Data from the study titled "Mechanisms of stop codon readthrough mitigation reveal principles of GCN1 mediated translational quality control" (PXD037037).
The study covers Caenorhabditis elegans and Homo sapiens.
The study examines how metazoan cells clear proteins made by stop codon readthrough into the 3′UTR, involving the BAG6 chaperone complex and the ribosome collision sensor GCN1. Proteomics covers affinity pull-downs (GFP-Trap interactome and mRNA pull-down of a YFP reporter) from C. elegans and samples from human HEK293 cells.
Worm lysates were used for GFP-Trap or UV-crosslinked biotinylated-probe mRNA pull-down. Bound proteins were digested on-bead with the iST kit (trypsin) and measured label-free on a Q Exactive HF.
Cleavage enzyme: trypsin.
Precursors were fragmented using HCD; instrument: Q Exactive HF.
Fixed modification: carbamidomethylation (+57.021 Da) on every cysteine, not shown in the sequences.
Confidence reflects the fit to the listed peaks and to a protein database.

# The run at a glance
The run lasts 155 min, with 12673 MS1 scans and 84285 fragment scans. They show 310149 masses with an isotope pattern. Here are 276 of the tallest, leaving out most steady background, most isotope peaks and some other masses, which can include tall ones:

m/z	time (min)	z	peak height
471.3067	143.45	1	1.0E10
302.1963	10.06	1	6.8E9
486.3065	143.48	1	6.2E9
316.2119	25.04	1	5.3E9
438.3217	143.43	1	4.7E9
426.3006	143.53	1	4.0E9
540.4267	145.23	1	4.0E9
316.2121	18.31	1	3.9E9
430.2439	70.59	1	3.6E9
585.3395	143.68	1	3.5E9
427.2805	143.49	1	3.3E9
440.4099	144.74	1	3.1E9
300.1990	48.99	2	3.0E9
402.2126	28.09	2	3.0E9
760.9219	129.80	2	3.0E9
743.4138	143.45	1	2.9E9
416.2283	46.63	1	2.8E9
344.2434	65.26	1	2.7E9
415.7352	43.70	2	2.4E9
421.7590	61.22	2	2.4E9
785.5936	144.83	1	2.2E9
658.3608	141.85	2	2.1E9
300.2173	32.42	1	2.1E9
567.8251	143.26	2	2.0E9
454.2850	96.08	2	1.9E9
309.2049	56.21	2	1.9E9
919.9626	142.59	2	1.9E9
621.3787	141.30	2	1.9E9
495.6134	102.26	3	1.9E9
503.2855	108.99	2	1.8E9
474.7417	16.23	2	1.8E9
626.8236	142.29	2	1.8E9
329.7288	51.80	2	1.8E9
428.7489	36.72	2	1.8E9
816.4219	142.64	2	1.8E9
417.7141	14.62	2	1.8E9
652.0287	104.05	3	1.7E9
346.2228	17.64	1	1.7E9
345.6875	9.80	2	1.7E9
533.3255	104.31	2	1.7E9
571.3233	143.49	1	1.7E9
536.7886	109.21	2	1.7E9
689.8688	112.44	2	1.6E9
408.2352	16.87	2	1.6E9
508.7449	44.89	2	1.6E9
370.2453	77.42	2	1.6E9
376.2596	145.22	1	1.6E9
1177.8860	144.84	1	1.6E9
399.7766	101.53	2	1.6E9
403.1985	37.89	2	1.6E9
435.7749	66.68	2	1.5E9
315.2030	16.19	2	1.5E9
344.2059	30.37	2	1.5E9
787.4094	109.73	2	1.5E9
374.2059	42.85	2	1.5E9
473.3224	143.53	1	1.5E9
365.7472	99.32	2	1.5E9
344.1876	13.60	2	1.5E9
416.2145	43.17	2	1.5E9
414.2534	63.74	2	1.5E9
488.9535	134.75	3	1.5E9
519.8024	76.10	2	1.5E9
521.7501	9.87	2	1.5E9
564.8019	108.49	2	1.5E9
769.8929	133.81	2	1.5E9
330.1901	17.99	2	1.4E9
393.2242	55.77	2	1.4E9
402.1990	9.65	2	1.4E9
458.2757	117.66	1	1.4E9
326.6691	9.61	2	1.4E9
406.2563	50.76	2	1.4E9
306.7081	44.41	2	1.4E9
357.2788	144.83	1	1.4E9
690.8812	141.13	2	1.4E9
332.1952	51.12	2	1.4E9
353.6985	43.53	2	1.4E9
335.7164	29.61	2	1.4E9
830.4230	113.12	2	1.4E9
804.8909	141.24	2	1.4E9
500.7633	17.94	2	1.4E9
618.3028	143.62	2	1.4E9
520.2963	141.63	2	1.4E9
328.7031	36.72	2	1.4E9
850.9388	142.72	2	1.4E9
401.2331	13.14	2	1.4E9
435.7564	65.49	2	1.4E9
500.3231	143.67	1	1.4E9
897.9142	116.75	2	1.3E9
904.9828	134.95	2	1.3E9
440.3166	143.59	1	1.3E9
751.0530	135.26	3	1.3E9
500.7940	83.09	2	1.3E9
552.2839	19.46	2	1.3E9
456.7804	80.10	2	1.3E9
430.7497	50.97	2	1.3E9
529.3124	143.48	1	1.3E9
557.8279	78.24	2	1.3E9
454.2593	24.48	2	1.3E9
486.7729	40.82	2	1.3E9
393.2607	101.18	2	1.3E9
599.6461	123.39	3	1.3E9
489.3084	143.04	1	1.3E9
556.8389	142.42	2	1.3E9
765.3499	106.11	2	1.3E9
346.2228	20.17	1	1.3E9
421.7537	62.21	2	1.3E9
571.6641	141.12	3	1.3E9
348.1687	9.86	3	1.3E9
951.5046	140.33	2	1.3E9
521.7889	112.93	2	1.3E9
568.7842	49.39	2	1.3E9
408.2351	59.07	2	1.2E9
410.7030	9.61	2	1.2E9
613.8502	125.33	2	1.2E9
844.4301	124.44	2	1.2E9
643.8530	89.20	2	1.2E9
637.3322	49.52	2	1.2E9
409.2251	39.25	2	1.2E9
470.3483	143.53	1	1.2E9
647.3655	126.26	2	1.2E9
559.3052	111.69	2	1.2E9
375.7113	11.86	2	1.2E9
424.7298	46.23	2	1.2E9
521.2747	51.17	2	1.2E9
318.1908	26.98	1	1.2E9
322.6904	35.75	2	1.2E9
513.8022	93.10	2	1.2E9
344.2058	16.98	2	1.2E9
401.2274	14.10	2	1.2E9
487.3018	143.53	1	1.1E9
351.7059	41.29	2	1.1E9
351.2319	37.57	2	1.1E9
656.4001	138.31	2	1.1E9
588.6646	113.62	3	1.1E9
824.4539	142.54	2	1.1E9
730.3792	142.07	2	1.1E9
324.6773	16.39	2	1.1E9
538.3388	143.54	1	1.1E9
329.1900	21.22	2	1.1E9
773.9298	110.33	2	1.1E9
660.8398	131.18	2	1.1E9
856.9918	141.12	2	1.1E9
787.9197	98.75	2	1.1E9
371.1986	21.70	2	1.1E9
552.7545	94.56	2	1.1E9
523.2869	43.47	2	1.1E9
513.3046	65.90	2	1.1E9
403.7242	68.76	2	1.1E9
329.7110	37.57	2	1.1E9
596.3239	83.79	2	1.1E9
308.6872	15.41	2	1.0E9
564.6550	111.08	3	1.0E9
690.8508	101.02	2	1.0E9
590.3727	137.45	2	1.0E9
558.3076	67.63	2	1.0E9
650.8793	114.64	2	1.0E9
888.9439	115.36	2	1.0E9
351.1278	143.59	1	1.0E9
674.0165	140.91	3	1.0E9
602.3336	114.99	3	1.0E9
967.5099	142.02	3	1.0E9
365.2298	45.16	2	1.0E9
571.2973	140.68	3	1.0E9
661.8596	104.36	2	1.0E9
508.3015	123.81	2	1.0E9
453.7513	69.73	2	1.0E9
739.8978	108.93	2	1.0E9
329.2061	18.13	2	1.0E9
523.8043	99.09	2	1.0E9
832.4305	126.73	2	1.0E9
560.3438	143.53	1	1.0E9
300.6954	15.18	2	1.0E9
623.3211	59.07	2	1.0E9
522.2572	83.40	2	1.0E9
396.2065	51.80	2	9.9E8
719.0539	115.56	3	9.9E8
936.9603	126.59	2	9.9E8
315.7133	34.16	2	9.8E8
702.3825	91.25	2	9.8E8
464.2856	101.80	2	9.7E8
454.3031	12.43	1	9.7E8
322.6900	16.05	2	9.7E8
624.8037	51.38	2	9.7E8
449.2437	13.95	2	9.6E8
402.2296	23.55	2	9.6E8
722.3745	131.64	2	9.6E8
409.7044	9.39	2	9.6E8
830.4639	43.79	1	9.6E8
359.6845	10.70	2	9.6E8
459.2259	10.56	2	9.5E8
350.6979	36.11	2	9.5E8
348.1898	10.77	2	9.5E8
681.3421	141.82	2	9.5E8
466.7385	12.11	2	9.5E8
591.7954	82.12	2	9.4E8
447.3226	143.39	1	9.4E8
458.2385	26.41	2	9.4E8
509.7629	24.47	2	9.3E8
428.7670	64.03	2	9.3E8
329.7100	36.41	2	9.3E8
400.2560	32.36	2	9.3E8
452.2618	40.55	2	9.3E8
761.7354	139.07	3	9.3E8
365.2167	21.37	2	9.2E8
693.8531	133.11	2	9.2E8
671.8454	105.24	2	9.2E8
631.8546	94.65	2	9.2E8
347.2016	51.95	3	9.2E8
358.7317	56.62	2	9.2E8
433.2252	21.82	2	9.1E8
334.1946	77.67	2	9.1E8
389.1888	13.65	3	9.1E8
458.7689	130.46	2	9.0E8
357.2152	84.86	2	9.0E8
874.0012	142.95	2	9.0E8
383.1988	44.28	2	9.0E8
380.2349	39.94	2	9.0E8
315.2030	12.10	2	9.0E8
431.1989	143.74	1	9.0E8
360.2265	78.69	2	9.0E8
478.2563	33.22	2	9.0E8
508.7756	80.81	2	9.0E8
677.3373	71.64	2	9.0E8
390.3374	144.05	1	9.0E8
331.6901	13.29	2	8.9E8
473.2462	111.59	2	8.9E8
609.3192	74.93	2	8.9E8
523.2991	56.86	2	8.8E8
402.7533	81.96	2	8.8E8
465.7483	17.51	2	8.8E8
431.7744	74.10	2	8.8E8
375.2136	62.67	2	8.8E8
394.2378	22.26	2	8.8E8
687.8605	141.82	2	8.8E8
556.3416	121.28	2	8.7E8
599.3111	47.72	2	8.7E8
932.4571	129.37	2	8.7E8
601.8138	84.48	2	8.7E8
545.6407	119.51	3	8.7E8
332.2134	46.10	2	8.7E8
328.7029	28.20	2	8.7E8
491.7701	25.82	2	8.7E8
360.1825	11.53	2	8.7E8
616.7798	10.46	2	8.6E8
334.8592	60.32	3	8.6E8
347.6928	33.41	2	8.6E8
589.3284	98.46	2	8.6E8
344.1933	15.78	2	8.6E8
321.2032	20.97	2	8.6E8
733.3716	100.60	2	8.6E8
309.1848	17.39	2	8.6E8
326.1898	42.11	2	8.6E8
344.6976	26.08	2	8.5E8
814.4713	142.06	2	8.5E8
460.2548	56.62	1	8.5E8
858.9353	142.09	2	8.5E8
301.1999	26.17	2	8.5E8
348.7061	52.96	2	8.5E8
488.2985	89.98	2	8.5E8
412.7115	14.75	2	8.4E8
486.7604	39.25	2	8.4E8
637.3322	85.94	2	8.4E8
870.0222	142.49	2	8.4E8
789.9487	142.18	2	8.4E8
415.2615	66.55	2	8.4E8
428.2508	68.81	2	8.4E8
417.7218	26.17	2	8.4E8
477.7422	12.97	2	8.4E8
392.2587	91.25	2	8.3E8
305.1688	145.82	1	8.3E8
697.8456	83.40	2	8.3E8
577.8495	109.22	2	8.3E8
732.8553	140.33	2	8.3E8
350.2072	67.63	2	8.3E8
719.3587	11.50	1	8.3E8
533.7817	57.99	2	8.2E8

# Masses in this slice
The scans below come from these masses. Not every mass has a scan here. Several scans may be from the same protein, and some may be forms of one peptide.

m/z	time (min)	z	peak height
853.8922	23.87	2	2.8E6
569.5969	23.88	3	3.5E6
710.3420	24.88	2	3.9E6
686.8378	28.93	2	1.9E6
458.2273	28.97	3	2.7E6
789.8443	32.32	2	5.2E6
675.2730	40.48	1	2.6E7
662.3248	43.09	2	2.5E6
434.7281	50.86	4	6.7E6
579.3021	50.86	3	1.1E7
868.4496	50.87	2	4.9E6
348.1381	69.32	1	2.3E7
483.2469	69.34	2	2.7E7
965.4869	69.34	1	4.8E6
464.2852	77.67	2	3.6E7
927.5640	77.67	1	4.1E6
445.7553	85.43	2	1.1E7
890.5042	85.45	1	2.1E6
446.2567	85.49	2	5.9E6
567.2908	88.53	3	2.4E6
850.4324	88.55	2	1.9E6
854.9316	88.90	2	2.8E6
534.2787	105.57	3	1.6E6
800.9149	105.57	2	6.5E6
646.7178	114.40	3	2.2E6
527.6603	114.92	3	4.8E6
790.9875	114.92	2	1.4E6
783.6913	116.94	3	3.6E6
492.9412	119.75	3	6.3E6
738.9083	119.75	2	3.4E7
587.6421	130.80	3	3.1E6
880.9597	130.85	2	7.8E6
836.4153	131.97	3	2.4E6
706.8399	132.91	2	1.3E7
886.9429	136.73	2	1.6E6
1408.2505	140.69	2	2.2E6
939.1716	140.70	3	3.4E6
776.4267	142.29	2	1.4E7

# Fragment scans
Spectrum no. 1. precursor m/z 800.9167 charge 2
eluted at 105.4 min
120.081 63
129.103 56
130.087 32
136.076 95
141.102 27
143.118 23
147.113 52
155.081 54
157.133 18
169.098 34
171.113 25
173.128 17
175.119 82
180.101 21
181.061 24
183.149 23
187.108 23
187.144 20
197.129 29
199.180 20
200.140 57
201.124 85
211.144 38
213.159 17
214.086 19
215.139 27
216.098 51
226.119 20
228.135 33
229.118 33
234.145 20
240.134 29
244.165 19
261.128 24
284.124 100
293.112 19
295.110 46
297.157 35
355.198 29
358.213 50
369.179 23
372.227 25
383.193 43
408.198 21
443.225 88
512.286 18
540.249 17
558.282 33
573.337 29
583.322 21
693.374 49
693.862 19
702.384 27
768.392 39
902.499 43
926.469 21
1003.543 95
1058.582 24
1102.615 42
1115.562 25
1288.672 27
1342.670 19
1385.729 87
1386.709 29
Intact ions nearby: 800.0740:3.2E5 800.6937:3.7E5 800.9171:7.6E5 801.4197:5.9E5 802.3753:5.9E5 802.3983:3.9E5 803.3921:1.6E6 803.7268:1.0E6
Peak labels: {"175.12": "y1 +R", "573.34": "y5", "702.38": "y6 +E", "902.50": "y8 +TV", "1003.54": "y9 +T", "1102.62": "y10 +V", "1288.67": "y12 +GE", "1385.73": "y13 +P", "693.37": "y13++", "216.10": "b2 +SQ", "284.12": "PGE internal", "383.19": "PGEV internal"}
Best hit: SQPGEVTTVEGVLER
Posterior probability: 0.99

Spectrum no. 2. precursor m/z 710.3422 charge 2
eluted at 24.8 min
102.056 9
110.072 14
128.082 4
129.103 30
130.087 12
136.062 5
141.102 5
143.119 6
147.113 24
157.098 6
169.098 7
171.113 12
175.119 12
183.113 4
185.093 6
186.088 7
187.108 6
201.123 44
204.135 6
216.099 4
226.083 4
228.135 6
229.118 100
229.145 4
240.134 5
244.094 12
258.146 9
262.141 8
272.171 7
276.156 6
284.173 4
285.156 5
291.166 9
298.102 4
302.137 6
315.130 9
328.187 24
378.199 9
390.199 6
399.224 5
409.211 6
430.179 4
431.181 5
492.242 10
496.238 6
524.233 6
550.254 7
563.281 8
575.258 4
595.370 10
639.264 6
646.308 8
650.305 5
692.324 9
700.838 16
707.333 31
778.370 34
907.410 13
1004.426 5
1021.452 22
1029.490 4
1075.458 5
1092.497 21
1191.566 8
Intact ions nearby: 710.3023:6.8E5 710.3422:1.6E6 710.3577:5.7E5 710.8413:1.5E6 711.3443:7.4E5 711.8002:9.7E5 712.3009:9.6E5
Peak labels: {"147.11": "y1 +K", "204.14": "y2 +G", "291.17": "y3 +S", "378.20": "y4 +S", "492.24": "y5 +N", "563.28": "y6 +A", "650.31": "y7 +S", "707.33": "y8 +G", "778.37": "y9 +A", "907.41": "y10 +E", "1021.45": "y11 +N", "1092.50": "y12 +A", "1191.57": "y13 +V", "229.12": "b2 +VE", "328.19": "b3 +V", "399.22": "b4 +A", "129.10": "y1-H2O", "130.09": "y1-NH3", "187.11": "y2-NH3", "1004.43": "y11-NH3", "1075.46": "y12-NH3", "496.24": "b5-NH3", "201.12": "a2", "143.12": "VA-CO internal", "171.11": "VA internal", "186.09": "AN internal", "216.10": "AGS internal", "226.08": "NE-H2O internal", "244.09": "NE internal", "285.16": "VAN internal", "315.13": "ANE internal", "102.06": "imm(E)"}
Best hit: VEVANEAGSANSSGK
Posterior probability: 0.99

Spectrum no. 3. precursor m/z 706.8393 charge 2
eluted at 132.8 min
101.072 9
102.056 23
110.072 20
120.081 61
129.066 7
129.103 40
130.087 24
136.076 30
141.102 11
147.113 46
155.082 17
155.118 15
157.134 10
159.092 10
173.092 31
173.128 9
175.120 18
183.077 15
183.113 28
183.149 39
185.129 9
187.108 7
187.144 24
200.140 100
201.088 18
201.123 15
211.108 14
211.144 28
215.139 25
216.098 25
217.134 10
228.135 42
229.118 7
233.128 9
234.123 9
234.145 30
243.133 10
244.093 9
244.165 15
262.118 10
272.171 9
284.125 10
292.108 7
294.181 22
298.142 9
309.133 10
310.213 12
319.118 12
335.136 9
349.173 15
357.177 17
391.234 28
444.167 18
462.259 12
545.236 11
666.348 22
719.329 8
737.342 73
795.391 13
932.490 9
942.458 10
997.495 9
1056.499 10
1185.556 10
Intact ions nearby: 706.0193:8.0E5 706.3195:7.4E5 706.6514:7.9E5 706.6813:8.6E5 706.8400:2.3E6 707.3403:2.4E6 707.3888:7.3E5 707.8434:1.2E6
Peak labels: {"147.11": "y1 +K", "234.15": "y2 +S", "349.17": "y3 +D", "462.26": "y4 +L", "666.35": "y6 +GF", "795.39": "y7 +E", "942.46": "y8 +F", "1056.50": "y9 +N", "1185.56": "y10 +E", "228.14": "b2 +NL", "357.18": "b3 +E", "129.10": "y1-H2O", "130.09": "y1-NH3", "211.11": "b2-NH3", "200.14": "a2", "102.06": "imm(E)", "120.08": "imm(F)"}
Best hit: NLENFEGFLDSK
Posterior probability: 0.99

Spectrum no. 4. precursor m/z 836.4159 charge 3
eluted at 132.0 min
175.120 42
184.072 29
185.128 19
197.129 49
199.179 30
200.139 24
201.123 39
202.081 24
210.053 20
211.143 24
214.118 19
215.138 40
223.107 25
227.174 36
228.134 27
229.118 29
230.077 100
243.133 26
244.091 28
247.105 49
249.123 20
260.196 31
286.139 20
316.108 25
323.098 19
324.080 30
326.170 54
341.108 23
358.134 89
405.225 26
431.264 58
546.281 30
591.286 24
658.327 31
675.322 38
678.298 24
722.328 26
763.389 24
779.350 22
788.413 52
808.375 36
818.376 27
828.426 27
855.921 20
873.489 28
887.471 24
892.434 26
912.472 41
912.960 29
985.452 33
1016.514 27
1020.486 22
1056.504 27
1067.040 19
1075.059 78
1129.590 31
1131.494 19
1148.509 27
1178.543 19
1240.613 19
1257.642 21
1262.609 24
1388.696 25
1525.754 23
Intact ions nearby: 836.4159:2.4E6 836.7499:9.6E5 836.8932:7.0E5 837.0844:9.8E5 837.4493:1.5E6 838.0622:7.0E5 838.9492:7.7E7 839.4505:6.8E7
Peak labels: {"260.20": "y2 +IK", "431.26": "y4 +GN", "546.28": "y5 +D", "675.32": "y6 +E", "788.41": "y7 +L", "887.47": "y8 +V", "1016.51": "y9 +E", "1129.59": "y10 +L", "1257.64": "y11 +Q", "1388.70": "y12 +M", "1525.75": "y13 +H", "763.39": "y13++", "855.92": "y15++ +GQ", "912.47": "y16++ +I", "1075.06": "y19++ +PVE", "230.08": "b2 +ND", "358.13": "b3 +Q", "1240.61": "y11-NH3", "341.11": "b3-NH3", "779.35": "b7-NH3", "202.08": "a2", "326.17": "PVE internal"}
Best hit: NDQPVEIGQHMQLEVLEDGNIK selected as M+1
Posterior probability: 0.99

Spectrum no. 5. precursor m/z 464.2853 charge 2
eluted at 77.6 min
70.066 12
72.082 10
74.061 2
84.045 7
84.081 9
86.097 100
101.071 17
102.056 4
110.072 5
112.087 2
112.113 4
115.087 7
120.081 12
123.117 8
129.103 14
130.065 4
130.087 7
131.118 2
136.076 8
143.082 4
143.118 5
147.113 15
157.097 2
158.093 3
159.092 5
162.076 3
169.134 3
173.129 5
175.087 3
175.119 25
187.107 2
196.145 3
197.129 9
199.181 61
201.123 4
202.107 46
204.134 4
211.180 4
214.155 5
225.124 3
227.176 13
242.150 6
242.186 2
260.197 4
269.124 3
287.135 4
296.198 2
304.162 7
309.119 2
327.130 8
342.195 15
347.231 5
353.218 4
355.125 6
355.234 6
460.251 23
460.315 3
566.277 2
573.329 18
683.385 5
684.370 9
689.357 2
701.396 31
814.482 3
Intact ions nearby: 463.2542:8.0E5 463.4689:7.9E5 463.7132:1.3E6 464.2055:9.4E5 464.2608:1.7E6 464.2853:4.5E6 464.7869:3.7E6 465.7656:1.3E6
Peak labels: {"175.12": "y1 +R", "304.16": "y2 +E", "460.25": "y4 +GV", "701.40": "y6 +QL", "814.48": "y7 +I", "227.18": "b2 +LI", "355.23": "b3 +Q", "158.09": "y1-NH3", "287.14": "y2-NH3", "683.39": "y6-H2O", "684.37": "y6-NH3", "342.20": "y6-H2O++", "199.18": "a2", "129.10": "GV-CO internal", "157.10": "GV internal", "214.16": "IQ-CO internal", "242.15": "IQ internal", "72.08": "imm(V)", "84.05": "imm(E-H2O)", "86.10": "imm(L/I)", "101.07": "imm(Q)", "102.06": "imm(E)", "112.09": "imm(R-NH3)"}
Best hit: LIQLGVER
Posterior probability: 0.99

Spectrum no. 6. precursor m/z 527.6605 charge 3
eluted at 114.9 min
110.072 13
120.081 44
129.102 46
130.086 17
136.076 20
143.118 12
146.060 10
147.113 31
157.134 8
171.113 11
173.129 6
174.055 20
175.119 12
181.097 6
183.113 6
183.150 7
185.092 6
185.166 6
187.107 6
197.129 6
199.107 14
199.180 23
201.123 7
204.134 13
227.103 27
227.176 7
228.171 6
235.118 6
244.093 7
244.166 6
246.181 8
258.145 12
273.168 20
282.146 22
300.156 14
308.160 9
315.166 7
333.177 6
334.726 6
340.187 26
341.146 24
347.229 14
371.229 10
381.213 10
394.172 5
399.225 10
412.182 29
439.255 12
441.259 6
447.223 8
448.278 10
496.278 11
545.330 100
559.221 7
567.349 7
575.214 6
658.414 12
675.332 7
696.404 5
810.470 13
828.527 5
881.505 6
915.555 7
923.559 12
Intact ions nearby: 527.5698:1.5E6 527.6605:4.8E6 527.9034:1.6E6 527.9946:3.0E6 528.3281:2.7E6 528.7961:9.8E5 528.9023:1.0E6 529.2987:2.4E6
Peak labels: {"147.11": "y1 +K", "246.18": "y2 +V", "347.23": "y3 +T", "448.28": "y4 +T", "545.33": "y5 +P", "273.17": "y5++", "658.41": "y6 +I", "828.53": "y8 +GL", "915.56": "y9 +S", "228.17": "b2 +VK", "567.35": "b5 +PEI", "810.47": "b8 +VSG", "923.56": "b9 +L", "129.10": "y1-H2O", "130.09": "y1-NH3", "258.15": "SGL internal", "282.15": "PTT-H2O internal", "300.16": "PTT internal", "340.19": "PEI internal", "371.23": "SGLI internal", "399.23": "PTTV internal", "439.26": "PEIV internal"}
Best hit: VKPEIVSGLIPTTVK
Posterior probability: 0.99

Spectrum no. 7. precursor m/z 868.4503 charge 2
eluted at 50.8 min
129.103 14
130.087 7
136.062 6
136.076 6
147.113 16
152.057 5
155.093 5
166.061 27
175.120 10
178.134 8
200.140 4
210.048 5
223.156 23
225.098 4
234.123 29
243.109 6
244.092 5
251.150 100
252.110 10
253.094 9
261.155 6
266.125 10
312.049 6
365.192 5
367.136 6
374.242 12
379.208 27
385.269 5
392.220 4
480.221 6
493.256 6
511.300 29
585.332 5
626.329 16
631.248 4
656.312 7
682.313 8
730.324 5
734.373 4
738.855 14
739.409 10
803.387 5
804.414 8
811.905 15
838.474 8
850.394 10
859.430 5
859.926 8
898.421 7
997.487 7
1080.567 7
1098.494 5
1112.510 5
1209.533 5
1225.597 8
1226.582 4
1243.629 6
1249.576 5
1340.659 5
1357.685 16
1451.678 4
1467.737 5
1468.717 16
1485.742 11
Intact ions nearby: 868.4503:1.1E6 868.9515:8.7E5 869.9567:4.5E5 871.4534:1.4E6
Peak labels: {"147.11": "y1 +K", "374.24": "y3 +NL", "511.30": "y4 +H", "626.33": "y5 +D", "739.41": "y6 +I", "838.47": "y7 +V", "1080.57": "y9 +NQ", "1243.63": "y10 +Y", "1357.69": "y11 +N", "1485.74": "y12 +Q", "811.91": "y13++ +H", "251.15": "b2 +LH", "379.21": "b3 +Q", "493.26": "b4 +N", "656.31": "b5 +Y", "898.42": "b7 +NQ", "997.49": "b8 +V", "1225.60": "b10 +ID", "738.86": "b12++ +HN", "129.10": "y1-H2O", "130.09": "y1-NH3", "1340.66": "y11-NH3", "1467.74": "y12-H2O", "1468.72": "y12-NH3", "734.37": "y12-H2O++", "803.39": "y13-NH3++", "223.16": "a2", "859.43": "prec-H2O++", "859.93": "prec-NH3++", "225.10": "DH-CO internal", "243.11": "QN internal", "252.11": "HN internal", "253.09": "DH internal", "266.13": "HQ internal", "365.19": "HNL internal", "367.14": "DHN internal", "480.22": "IDHN internal", "136.08": "imm(Y)"}
Best hit: LHQNYNQVIDHNLK
Posterior probability: 0.99

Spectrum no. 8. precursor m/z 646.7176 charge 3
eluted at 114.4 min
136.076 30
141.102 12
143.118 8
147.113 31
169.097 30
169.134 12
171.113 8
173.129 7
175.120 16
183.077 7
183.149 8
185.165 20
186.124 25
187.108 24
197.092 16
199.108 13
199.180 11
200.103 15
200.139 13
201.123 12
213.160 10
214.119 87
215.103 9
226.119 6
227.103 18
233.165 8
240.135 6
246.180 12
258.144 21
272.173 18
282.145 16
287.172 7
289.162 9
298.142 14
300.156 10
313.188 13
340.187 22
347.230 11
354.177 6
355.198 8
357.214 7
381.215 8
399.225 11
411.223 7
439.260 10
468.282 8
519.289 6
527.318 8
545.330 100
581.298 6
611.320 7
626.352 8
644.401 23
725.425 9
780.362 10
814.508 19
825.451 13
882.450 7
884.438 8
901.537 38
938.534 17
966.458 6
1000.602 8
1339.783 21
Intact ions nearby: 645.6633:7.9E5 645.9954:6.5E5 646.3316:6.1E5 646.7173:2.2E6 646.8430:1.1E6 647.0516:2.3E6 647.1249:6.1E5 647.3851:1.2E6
Peak labels: {"147.11": "y1 +K", "246.18": "y2 +V", "347.23": "y3 +T", "545.33": "y5 +PT", "644.40": "y6 +V", "814.51": "y8 +GL", "901.54": "y9 +S", "1000.60": "y10 +V", "1339.78": "y13 +PEI", "214.12": "b2 +VN", "313.19": "b3 +V", "825.45": "b8", "938.53": "b9 +I", "527.32": "y5-H2O", "197.09": "b2-NH3", "186.12": "a2", "143.12": "GL-CO internal", "169.10": "VS-H2O internal", "171.11": "GL internal", "173.13": "TV-CO internal", "185.17": "IV-CO internal", "187.11": "VS internal", "199.11": "PT internal", "200.14": "AK internal", "201.12": "TV internal", "213.16": "IV internal", "227.10": "PE internal", "240.14": "VSA-H2O internal", "258.14": "VSA internal", "282.15": "PTT-H2O internal", "287.17": "SAK internal", "300.16": "PTT internal", "340.19": "PEI internal", "355.20": "KPE internal", "357.21": "IVSG internal", "399.23": "VPTT internal", "468.28": "KPEI internal"}
Best hit: VNVSAKPEIVSGLVPTTVK
Posterior probability: 0.99

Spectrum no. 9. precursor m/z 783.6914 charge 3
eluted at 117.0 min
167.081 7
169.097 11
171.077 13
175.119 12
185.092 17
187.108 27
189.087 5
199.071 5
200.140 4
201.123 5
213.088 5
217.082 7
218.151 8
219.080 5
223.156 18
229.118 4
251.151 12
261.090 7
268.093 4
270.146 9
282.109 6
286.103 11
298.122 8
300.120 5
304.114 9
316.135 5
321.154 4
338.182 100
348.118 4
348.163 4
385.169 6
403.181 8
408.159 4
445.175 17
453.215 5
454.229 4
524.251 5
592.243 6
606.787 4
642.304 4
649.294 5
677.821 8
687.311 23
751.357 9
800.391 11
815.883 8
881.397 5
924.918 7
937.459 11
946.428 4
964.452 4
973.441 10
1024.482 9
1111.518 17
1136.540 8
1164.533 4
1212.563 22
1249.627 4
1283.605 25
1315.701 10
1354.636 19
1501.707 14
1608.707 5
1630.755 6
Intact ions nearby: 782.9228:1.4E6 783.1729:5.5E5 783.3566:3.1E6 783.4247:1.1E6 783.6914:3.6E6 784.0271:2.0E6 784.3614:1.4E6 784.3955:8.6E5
Peak labels: {"175.12": "y1 +R", "338.18": "y2 +Y", "453.22": "y3 +D", "524.25": "y4 +A", "687.31": "y5 +Y", "800.39": "y6 +I", "937.46": "y7 +H", "1024.48": "y8 +S", "1111.52": "y9 +S", "1212.56": "y10 +T", "606.79": "y10++", "1283.61": "y11 +A", "642.30": "y11++", "1354.64": "y12 +A", "677.82": "y12++", "1501.71": "y13 +F", "751.36": "y13++", "1630.76": "y14 +E", "815.88": "y14++", "881.40": "y15++ +M", "924.92": "y16++ +S", "973.44": "y17++ +P", "187.11": "b2 +VS", "403.18": "b4 +TD", "321.15": "y2-NH3", "169.10": "b2-H2O", "270.15": "b3-H2O", "385.17": "b4-H2O", "167.08": "PS-H2O internal", "171.08": "ST-H2O internal", "185.09": "PS internal", "189.09": "ST internal", "199.07": "TD-H2O internal", "213.09": "DP internal", "217.08": "TD internal", "219.08": "SM internal", "223.16": "HI-CO internal", "251.15": "HI internal", "261.09": "ME internal", "282.11": "DPS-H2O internal", "286.10": "STD-H2O internal", "298.12": "PSM-H2O internal", "300.12": "DPS internal", "304.11": "STD internal", "316.14": "PSM internal", "408.16": "MEF internal", "445.18": "PSME internal", "592.24": "PSMEF internal"}
Best hit: VSTDPSMEFAATSSHIYADYR selected as M+1
Posterior probability: 0.99

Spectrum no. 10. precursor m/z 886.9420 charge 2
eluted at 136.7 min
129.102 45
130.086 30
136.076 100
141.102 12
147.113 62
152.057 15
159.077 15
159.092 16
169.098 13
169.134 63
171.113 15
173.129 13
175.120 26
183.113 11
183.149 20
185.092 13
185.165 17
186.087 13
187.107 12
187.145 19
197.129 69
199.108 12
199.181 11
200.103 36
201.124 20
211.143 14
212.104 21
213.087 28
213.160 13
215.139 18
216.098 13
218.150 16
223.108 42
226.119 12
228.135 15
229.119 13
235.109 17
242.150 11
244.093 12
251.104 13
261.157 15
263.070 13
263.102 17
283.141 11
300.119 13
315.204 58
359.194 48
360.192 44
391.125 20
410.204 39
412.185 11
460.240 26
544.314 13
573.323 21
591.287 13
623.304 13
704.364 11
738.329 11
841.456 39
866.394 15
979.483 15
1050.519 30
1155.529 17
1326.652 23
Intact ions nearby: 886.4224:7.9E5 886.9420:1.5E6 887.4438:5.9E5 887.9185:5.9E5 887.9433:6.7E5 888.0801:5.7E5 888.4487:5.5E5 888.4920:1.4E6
Peak labels: {"147.11": "y1 +K", "359.19": "y3 +PD", "460.24": "y4 +T", "623.30": "y5 +Y", "738.33": "y6 +D", "866.39": "y7 +Q", "979.48": "y8 +I", "1050.52": "y9 +A", "1326.65": "y11 +YI", "251.10": "b2 +SY", "129.10": "y1-H2O", "130.09": "y1-NH3", "704.36": "y12-H2O++", "223.11": "a2", "360.19": "YPV internal", "544.31": "PVYIA internal", "136.08": "imm(Y)"}
Best hit: SYPVYIAIQDYTPDK
Posterior probability: 0.99

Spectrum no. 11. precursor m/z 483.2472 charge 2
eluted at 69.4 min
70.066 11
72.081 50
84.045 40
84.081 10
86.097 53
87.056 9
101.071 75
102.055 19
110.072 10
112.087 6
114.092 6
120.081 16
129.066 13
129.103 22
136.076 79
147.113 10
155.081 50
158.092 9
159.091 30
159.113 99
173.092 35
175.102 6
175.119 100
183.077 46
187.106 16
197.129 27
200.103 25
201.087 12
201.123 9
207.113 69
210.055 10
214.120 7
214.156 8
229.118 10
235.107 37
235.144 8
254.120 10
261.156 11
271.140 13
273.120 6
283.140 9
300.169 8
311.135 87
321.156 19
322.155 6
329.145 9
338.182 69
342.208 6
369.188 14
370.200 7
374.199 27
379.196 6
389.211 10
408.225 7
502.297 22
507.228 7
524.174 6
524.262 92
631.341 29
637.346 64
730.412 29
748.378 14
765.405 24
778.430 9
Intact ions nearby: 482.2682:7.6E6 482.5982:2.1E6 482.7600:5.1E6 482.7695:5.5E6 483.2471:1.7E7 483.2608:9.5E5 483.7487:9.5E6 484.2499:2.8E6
Peak labels: {"175.12": "y1 +R", "338.18": "y2 +Y", "524.26": "y3 +W", "637.35": "y4 +L", "765.41": "y5 +Q", "201.09": "b2 +EA", "329.15": "b3 +Q", "158.09": "y1-NH3", "321.16": "y2-NH3", "748.38": "y5-NH3", "183.08": "b2-H2O", "311.14": "b3-H2O", "102.06": "a1", "173.09": "a2", "200.10": "AQ internal", "300.17": "LW internal", "84.05": "imm(E-H2O)", "86.10": "imm(L/I)", "101.07": "imm(Q)", "112.09": "imm(R-NH3)", "136.08": "imm(Y)", "159.09": "imm(W)"}
Best hit: EAQLWYR
Posterior probability: 0.99

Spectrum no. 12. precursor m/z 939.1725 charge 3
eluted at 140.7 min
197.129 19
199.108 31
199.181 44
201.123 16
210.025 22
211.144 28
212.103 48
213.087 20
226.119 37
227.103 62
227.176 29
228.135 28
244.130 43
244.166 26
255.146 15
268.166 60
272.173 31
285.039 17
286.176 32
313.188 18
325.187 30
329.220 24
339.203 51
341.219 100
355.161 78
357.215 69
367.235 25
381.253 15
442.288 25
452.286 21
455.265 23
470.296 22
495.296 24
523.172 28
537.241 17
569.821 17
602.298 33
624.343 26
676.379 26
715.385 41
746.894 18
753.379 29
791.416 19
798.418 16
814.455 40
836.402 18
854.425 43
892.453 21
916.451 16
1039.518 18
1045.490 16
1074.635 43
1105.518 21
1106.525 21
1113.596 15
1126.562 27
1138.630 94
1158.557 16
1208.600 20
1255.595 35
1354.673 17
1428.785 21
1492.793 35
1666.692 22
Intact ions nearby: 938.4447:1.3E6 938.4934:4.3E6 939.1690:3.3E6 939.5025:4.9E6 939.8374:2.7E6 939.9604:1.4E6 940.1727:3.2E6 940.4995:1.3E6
Peak labels: {"244.17": "y2 +PK", "341.22": "y3 +P", "455.27": "y4 +N", "228.14": "y4++", "602.30": "y5 +M[+15.9949]", "715.39": "y6 +I", "814.46": "y7 +V", "1138.63": "y10 +PNI", "569.82": "y10++", "1492.79": "y13 +PEQ", "746.89": "y13++", "286.18": "b3 +IAT", "357.22": "b4 +A", "470.30": "b5 +L", "1074.64": "y10-CH4SO", "1428.79": "y13-CH4SO", "268.17": "b3-H2O", "339.20": "b4-H2O", "452.29": "b5-H2O", "329.22": "a4", "226.12": "ATA-H2O internal", "244.13": "ATA internal", "325.19": "PNI internal", "355.16": "PEQ internal", "367.24": "PGIV internal", "381.25": "LPGI internal", "495.30": "PGIVQ internal"}
Best hit: IATALPGIVQEETPEQPNIVIM[+15.9949]NPPK
Posterior probability: 0.90

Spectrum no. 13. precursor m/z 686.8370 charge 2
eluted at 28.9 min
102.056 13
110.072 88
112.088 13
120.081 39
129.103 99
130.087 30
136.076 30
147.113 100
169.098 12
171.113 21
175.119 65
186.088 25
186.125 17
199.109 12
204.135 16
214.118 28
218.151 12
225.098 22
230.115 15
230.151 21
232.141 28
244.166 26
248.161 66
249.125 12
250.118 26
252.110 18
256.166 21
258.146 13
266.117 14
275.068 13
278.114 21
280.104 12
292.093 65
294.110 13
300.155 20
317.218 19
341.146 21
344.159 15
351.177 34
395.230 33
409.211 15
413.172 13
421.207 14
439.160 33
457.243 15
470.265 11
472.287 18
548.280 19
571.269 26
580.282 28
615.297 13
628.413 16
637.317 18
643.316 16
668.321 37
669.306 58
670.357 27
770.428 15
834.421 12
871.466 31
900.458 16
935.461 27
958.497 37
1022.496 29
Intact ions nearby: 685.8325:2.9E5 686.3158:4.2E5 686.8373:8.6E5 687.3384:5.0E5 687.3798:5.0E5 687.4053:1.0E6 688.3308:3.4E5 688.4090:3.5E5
Peak labels: {"175.12": "y1 +R", "232.14": "y2 +G", "834.42": "y8", "935.46": "y9 +T", "1022.50": "y10 +S", "580.28": "y11++ +H", "214.12": "b2 +VN", "351.18": "b3 +H", "571.27": "b11++", "871.47": "y9-CH4SO", "958.50": "y10-CH4SO", "548.28": "y11-CH4SO++", "186.13": "a2", "102.06": "imm(E)", "110.07": "imm(H)", "112.09": "imm(R-NH3)"}
Best hit: VNHSTGGVEM[+15.9949]LGR
Posterior probability: 0.99

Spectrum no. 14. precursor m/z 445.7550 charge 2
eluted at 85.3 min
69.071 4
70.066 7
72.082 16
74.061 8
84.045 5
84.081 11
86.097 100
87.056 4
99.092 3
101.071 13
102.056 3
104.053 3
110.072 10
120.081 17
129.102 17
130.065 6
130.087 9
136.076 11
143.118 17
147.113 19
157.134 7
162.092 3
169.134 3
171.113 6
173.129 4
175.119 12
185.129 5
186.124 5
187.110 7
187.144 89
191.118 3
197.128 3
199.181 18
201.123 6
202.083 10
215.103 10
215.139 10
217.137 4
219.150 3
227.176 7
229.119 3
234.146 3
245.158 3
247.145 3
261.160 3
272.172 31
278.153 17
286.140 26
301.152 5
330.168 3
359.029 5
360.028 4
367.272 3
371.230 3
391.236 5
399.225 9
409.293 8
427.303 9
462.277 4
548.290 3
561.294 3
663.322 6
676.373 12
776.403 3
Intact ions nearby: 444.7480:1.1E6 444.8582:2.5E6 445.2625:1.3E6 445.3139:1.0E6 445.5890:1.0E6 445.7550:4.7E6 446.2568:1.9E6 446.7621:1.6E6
Peak labels: {"147.11": "y1 +K", "278.15": "y2 +M", "391.24": "y3 +I", "462.28": "y4 +A", "676.37": "y6 +DV", "215.14": "b2 +TL", "330.17": "b3 +D", "129.10": "y1-H2O", "130.09": "y1-NH3", "197.13": "b2-H2O", "74.06": "a1", "187.14": "a2", "143.12": "VA-CO internal", "157.13": "AI-CO internal", "171.11": "VA internal", "185.13": "AI internal", "187.11": "DV-CO internal", "201.12": "LD-CO internal", "215.10": "DV internal", "229.12": "LD internal", "286.14": "DVA internal", "399.23": "LDVA internal", "72.08": "imm(V)", "84.08": "imm(K-NH3)", "86.10": "imm(L/I)", "104.05": "imm(M)"}
Best hit: TLDVAIMK
Posterior probability: 0.99

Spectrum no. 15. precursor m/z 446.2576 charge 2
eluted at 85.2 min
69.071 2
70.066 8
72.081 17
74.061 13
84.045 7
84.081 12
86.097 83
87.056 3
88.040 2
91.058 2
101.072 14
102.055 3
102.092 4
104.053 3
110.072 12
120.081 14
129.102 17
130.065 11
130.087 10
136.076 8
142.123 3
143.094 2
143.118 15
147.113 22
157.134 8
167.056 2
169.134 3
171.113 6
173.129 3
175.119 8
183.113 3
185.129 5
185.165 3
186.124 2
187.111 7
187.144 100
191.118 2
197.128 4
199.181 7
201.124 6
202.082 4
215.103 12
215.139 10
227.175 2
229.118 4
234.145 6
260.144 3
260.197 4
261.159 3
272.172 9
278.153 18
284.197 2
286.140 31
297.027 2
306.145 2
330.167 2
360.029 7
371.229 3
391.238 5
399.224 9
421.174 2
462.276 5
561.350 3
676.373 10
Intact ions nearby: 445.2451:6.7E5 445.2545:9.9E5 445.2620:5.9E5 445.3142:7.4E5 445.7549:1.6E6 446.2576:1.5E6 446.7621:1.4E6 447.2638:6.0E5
Peak labels: {"147.11": "y1 +K", "278.15": "y2 +M", "391.24": "y3 +I", "462.28": "y4 +A", "561.35": "y5 +V", "676.37": "y6 +D", "215.14": "b2 +TL", "330.17": "b3 +D", "129.10": "y1-H2O", "130.09": "y1-NH3", "260.14": "y2-H2O", "197.13": "b2-H2O", "74.06": "a1", "187.14": "a2", "143.12": "VA-CO internal", "157.13": "AI-CO internal", "171.11": "VA internal", "185.13": "AI internal", "201.12": "LD-CO internal", "215.10": "DV internal", "229.12": "LD internal", "284.20": "VAI internal", "286.14": "DVA internal", "399.22": "LDVA internal", "72.08": "imm(V)", "84.08": "imm(K-NH3)", "86.10": "imm(L/I)", "88.04": "imm(D)", "104.05": "imm(M)"}
Best hit: TLDVAIMK selected as M+1
Posterior probability: 0.99

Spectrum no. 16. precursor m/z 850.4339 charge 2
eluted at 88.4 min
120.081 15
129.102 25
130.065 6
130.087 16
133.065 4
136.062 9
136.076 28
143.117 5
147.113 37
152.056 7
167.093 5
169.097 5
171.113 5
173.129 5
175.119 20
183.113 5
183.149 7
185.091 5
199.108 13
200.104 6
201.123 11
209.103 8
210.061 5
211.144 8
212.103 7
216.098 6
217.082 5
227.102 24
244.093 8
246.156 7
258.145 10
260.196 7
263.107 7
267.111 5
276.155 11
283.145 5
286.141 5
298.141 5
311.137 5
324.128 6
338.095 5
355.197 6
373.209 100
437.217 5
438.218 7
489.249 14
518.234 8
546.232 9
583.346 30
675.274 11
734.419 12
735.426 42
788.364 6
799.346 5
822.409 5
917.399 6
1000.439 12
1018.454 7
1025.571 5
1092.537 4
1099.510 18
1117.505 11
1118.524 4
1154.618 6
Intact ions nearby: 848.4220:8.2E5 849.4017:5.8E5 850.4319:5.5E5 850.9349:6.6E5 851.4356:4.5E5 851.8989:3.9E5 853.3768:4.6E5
Peak labels: {"147.11": "y1 +K", "276.16": "y2 +E", "373.21": "y3 +P", "583.35": "y5 +PL", "546.23": "b5", "675.27": "b6 +E", "788.36": "b7 +L", "917.40": "b8 +E", "1018.45": "b9 +T", "129.10": "y1-H2O", "130.09": "y1-NH3", "258.15": "y2-H2O", "355.20": "y3-H2O", "1000.44": "b9-H2O", "1099.51": "b10-H2O", "518.23": "a5", "173.13": "TV-CO internal", "183.11": "TV-H2O internal", "183.15": "PL-CO internal", "199.11": "PE-CO internal", "201.12": "TV internal", "211.14": "PL internal", "227.10": "PE internal", "267.11": "HE internal", "324.13": "GHE internal", "437.22": "GHEL internal", "136.08": "imm(Y)"}
Best hit: TSYGHELETVPLPEK
Posterior probability: 0.99

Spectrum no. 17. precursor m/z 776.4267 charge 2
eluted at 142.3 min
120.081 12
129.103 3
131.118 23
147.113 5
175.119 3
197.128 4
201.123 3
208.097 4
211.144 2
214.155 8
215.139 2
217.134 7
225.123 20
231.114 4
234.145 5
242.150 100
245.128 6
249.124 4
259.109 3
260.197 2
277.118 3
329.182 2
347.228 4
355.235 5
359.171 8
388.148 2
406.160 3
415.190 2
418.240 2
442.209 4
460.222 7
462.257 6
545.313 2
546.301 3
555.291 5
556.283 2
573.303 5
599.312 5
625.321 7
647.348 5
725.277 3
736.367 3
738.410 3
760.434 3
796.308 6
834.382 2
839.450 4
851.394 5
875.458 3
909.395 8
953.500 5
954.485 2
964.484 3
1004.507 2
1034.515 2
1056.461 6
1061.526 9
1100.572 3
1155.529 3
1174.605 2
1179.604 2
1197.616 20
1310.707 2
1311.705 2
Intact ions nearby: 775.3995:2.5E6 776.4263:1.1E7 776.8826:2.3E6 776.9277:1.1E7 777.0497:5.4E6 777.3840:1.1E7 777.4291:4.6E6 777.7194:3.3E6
Peak labels: {"147.11": "y1 +K", "234.15": "y2 +S", "347.23": "y3 +L", "462.26": "y4 +D", "625.32": "y5 +Y", "738.41": "y6 +L", "839.45": "y7 +T", "953.50": "y8 +N", "1100.57": "y9 +F", "1197.62": "y10 +P", "599.31": "y10++", "1310.71": "y11 +I", "242.15": "b2 +LQ", "355.24": "b3 +I", "129.10": "y1-H2O", "1179.60": "y10-H2O", "647.35": "y11-NH3++", "225.12": "b2-NH3", "214.16": "a2", "197.13": "TL-H2O internal", "201.12": "LS internal", "211.14": "IP internal", "215.14": "TL internal", "217.13": "PF-CO internal", "245.13": "PF internal", "329.18": "NTL internal", "359.17": "PFN internal", "460.22": "PFNT internal", "573.30": "PFNTL internal", "736.37": "PFNTLY internal", "120.08": "imm(F)", "1311.71": "y11 iso1"}
Best hit: LQIPFNTLYDLSK
Posterior probability: 0.99

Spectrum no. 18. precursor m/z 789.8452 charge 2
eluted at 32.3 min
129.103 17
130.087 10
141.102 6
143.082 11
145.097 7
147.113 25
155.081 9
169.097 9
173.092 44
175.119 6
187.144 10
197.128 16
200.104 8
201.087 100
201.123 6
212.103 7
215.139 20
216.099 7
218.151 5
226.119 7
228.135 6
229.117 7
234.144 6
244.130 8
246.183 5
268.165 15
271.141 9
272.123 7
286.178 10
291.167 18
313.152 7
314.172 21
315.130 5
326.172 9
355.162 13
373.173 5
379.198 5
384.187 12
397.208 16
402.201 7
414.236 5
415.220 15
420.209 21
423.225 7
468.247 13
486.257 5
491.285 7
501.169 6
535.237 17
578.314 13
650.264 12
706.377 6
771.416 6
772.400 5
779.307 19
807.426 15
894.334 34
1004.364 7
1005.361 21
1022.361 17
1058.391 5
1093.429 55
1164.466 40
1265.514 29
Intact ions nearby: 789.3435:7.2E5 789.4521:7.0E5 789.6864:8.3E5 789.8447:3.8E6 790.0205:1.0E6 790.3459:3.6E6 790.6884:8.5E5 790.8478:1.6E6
Peak labels: {"147.11": "y1 +K", "234.14": "y2 +S", "291.17": "y3 +G", "420.21": "y4 +E", "535.24": "y5 +D", "650.26": "y6 +D", "779.31": "y7 +E", "894.33": "y8 +D", "1093.43": "y10 +AQ", "1164.47": "y11 +A", "1265.51": "y12 +T", "201.09": "b2 +AE", "314.17": "b3 +L", "415.22": "b4 +T", "486.26": "b5 +A", "129.10": "y1-H2O", "130.09": "y1-NH3", "402.20": "y4-H2O", "1005.36": "y9-NH3", "397.21": "b4-H2O", "468.25": "b5-H2O", "173.09": "a2", "286.18": "a3", "143.08": "AA internal", "187.14": "LT-CO internal", "197.13": "LT-H2O internal", "200.10": "AQ internal", "215.14": "LT internal", "226.12": "TAA-H2O internal", "244.13": "TAA internal", "271.14": "AAQ internal", "315.13": "AQD internal"}
Best hit: AELTAAQDEDDEGSK
Posterior probability: 0.99

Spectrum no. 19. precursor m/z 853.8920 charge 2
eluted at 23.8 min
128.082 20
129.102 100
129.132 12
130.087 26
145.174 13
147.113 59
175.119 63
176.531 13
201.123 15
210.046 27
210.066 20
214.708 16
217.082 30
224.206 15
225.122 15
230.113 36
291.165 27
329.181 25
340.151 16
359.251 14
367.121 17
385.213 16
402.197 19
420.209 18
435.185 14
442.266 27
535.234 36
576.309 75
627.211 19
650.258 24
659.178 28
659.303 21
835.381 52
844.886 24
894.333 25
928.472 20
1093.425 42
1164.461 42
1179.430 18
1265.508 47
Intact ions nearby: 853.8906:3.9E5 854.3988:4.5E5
Relative to scan 18, the neutral mass is about 128.09 Da heavier. The peaks in common include that scan's y3, y4, y5, y6, y8, y10, y11 and y12. Shifted by that mass: that scan's b2 to 329.18 (b3 here), b3 to 442.27 (b4 here).
Peak labels: {"147.11": "y1 +K", "291.17": "y3 +GS", "420.21": "y4 +E", "535.23": "y5 +D", "650.26": "y6 +D", "894.33": "y8 +DE", "1093.43": "y10 +AQ", "1164.46": "y11 +A", "1265.51": "y12 +T", "329.18": "b3 +KAE", "442.27": "b4 +L", "928.47": "b9", "129.10": "y1-H2O", "130.09": "y1-NH3", "402.20": "y4-H2O", "844.89": "prec-H2O++"}
Best hit: KAELTAAQDEDDEGSK
Posterior probability: 0.99

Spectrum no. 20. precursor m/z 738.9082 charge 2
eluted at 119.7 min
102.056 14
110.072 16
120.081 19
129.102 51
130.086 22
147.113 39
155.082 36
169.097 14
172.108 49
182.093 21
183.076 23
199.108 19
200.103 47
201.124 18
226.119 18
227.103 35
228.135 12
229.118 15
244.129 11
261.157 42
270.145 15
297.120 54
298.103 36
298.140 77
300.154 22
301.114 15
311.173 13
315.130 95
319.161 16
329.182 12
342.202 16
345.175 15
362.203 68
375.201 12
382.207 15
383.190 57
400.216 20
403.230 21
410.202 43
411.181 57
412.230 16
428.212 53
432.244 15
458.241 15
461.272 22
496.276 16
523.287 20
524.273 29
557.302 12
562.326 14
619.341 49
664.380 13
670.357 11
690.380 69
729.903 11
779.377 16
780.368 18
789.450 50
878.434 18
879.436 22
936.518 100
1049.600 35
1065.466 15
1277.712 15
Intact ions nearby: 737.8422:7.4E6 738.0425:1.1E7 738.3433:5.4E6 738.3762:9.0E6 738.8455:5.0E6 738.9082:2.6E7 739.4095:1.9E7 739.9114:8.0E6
Peak labels: {"147.11": "y1 +K", "261.16": "y2 +N", "362.20": "y3 +T", "461.27": "y4 +V", "562.33": "y5 +T", "619.34": "y6 +G", "690.38": "y7 +A", "789.45": "y8 +V", "936.52": "y9 +F", "1049.60": "y10 +I", "1277.71": "y12 +DL", "200.10": "b2 +QA", "315.13": "b3 +D", "428.21": "b4 +L", "129.10": "y1-H2O", "130.09": "y1-NH3", "244.13": "y2-NH3", "345.18": "y3-NH3", "182.09": "b2-H2O", "183.08": "b2-NH3", "297.12": "b3-H2O", "298.10": "b3-NH3", "410.20": "b4-H2O", "523.29": "b5-H2O", "524.27": "b5-NH3", "670.36": "b6-H2O", "172.11": "a2", "729.90": "prec-H2O++", "201.12": "TV internal", "228.14": "VAG internal", "229.12": "DL internal", "300.15": "ADL internal", "329.18": "VAGT internal", "342.20": "DLI internal", "375.20": "FVAG internal", "120.08": "imm(F)"}
Best hit: QADLIFVAGTVTNK
Posterior probability: 0.99

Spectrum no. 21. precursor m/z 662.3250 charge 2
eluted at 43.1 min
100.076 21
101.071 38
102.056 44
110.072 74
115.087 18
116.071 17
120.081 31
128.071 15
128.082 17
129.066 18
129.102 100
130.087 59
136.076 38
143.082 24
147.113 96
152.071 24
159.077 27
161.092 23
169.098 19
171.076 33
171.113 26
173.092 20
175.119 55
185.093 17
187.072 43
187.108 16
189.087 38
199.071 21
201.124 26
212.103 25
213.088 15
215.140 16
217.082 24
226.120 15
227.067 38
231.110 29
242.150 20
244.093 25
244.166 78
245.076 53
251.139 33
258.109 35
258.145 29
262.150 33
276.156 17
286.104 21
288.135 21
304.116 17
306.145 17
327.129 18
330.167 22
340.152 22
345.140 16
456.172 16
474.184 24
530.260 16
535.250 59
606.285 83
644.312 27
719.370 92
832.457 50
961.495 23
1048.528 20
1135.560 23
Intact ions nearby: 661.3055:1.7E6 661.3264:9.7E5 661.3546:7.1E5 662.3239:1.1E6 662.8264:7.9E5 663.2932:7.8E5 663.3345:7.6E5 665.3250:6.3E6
Peak labels: {"175.12": "y1 +R", "262.15": "y2 +S", "535.25": "y5 +GSE", "606.29": "y6 +A", "719.37": "y7 +I", "832.46": "y8 +I", "961.50": "y9 +E", "1048.53": "y10 +S", "1135.56": "y11 +S", "189.09": "b2 +ST", "171.08": "b2-H2O", "258.11": "b3-H2O", "345.14": "b4-H2O", "474.18": "b5-H2O", "161.09": "a2", "242.15": "IAG internal", "286.10": "SSE-H2O internal", "304.12": "SSE internal", "330.17": "SEI internal", "102.06": "imm(E)"}
Best hit: STSSEIIAGSESR
Posterior probability: 0.99

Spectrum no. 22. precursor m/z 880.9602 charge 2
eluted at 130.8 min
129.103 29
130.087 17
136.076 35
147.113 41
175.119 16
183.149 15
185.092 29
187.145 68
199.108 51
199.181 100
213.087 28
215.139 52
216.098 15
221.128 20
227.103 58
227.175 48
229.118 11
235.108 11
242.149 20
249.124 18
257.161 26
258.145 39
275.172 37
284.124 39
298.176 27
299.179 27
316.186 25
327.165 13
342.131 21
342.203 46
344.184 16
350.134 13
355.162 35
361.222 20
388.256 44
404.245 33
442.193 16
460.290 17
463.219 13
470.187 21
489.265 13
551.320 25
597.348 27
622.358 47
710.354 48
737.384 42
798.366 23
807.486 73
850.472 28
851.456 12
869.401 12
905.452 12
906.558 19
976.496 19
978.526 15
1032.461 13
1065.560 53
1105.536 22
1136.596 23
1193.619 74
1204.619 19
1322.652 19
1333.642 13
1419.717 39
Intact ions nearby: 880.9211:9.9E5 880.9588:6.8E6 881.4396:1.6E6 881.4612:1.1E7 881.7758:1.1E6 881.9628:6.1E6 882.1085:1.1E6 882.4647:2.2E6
Peak labels: {"147.11": "y1 +K", "275.17": "y2 +Q", "388.26": "y3 +L", "551.32": "y4 +Y", "622.36": "y5 +A", "737.38": "y6 +D", "850.47": "y7 +I", "978.53": "y8 +Q", "1065.56": "y9 +S", "1136.60": "y10 +A", "1193.62": "y11 +G", "1322.65": "y12 +E", "1419.72": "y13 +P", "710.35": "y13++", "227.18": "b2 +LL", "342.20": "b3 +D", "129.10": "y1-H2O", "130.09": "y1-NH3", "257.16": "y2-H2O", "258.15": "y2-NH3", "199.18": "a2", "185.09": "DP-CO internal", "199.11": "PE-CO internal", "213.09": "DP internal", "216.10": "SQ internal", "227.10": "PE internal", "229.12": "LD internal", "235.11": "AY internal", "242.15": "QI internal", "284.12": "PEG internal", "342.13": "DPE internal", "350.13": "DAY internal", "355.16": "PEGA internal", "442.19": "PEGAS internal", "463.22": "IDAY internal", "136.08": "imm(Y)"}
Best hit: LLDPEGASQIDAYLQK
Posterior probability: 0.99
Probable second peptide in the scan: TITLEVEASDTIENVK, 2+, precursor 881.46. Ions: b2 215.14, b3 316.19, y4 489.27, y9 976.50, y10 1105.54, y12 1333.64

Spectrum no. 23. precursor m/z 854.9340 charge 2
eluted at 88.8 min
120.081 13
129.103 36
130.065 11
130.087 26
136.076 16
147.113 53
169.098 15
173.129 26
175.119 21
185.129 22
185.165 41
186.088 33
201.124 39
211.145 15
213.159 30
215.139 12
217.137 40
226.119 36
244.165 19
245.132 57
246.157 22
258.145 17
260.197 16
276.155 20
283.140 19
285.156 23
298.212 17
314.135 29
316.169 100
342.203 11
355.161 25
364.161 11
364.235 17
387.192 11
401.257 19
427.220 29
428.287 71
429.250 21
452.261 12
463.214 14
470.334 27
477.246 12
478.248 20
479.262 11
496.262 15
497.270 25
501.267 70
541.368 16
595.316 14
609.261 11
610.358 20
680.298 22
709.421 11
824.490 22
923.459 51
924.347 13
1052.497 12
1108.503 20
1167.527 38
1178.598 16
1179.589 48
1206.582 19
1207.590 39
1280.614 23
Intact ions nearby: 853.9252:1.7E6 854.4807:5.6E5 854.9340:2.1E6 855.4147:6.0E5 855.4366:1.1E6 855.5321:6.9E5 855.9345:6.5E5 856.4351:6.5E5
Peak labels: {"147.11": "y1 +K", "244.17": "y2 +P", "452.26": "y4 +HA", "923.46": "y9", "1052.50": "y10 +E", "1167.53": "y11 +D", "1280.61": "y12 +I", "245.13": "b2 +ML", "316.17": "b3 +A", "429.25": "b4 +L", "129.10": "y1-H2O", "130.09": "y1-NH3", "217.14": "a2", "401.26": "a4", "298.21": "LAL internal", "314.14": "EPS internal", "342.20": "LID internal", "609.26": "PSTGEH internal"}
Best hit: MLALIDEPSTGEHAPK
Posterior probability: 0.99

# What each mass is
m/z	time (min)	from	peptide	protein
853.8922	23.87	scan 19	KAELTAAQDEDDEGSK	lron-7
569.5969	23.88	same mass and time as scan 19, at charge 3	KAELTAAQDEDDEGSK	lron-7
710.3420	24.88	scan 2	VEVANEAGSANSSGK	unc-89
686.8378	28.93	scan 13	VNHSTGGVEM[+15.9949]LGR	sur-5
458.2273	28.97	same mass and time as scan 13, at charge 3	VNHSTGGVEM[+15.9949]LGR	sur-5
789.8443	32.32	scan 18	AELTAAQDEDDEGSK	lron-7
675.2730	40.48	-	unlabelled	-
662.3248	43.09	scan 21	STSSEIIAGSESR	unc-89
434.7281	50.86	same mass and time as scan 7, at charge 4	LHQNYNQVIDHNLK	sur-5
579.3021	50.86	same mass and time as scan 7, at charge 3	LHQNYNQVIDHNLK	sur-5
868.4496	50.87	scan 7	LHQNYNQVIDHNLK	sur-5
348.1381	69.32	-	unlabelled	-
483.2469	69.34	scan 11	EAQLWYR	nduf-7
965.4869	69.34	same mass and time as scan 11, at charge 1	EAQLWYR	nduf-7
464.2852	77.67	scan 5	LIQLGVER	mrpl-17
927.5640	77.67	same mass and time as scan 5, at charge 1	LIQLGVER	mrpl-17
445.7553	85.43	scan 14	TLDVAIMK	lron-7
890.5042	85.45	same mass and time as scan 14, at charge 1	TLDVAIMK	lron-7
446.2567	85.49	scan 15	TLDVAIMK selected as M+1	lron-7
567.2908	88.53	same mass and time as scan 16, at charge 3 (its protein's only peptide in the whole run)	TSYGHELETVPLPEK	pept-1 (rests on one peptide)
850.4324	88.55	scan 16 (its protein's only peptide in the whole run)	TSYGHELETVPLPEK	pept-1 (rests on one peptide)
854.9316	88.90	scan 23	MLALIDEPSTGEHAPK	plp-1
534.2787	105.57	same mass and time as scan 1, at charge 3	SQPGEVTTVEGVLER	W03F9.1
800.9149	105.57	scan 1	SQPGEVTTVEGVLER	W03F9.1
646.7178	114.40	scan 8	VNVSAKPEIVSGLVPTTVK	unc-89
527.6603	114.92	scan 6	VKPEIVSGLIPTTVK	unc-89
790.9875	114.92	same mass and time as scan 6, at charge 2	VKPEIVSGLIPTTVK	unc-89
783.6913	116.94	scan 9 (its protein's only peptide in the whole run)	VSTDPSMEFAATSSHIYADYR selected as M+1	pyk-2 (rests on one peptide)
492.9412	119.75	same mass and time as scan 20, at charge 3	QADLIFVAGTVTNK	nduf-7
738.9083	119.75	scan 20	QADLIFVAGTVTNK	nduf-7
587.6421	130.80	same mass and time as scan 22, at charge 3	LLDPEGASQIDAYLQK	W03F9.1
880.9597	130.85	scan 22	LLDPEGASQIDAYLQK	W03F9.1
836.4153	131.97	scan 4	NDQPVEIGQHMQLEVLEDGNIK selected as M+1	unc-89
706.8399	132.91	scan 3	NLENFEGFLDSK	kdin-1
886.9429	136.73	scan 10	SYPVYIAIQDYTPDK	unc-89
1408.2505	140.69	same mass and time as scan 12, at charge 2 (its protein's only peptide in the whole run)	IATALPGIVQEETPEQPNIVIM[+15.9949]NPPK	rab-6.1 (rests on one peptide)
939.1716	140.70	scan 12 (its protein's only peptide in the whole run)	IATALPGIVQEETPEQPNIVIM[+15.9949]NPPK	rab-6.1 (rests on one peptide)
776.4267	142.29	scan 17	LQIPFNTLYDLSK	sur-5

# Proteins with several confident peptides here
- Scans 1 and 22: 2 peptides of Zinc finger protein ZPR1 homolog (W03F9.1, O16999). These scans cover residues 115-129 and 143-158 of its 455 residues.
- Scans 2, 4, 6, 8, 10 and 21: 6 peptides of Muscle M-line assembly protein unc-89 (unc-89, O01761). These scans cover residues 51-78, 3722-3743, 4296-4314, 4398-4412 and 4662-4676 of its 8081 residues.
- Scans 7, 13 and 17: 3 peptides of Acetoacetyl-CoA synthetase (sur-5, Q21166). These scans cover residues 102-115, 420-432 and 558-570 of its 700 residues.
- Scans 11 and 20: 2 peptides of Probable NADH dehydrogenase [ubiquinone] iron-sulfur protein 7, mitochondrial (nduf-7, Q94360). These scans cover residues 102-115 and 192-198 of its 199 residues.
- Scans 14, 15, 18 and 19: 3 peptides of LRRCT domain-containing protein (lron-7, A0A4V0IJI7). These scans cover residues 42-57 and 215-222 of its 633 residues.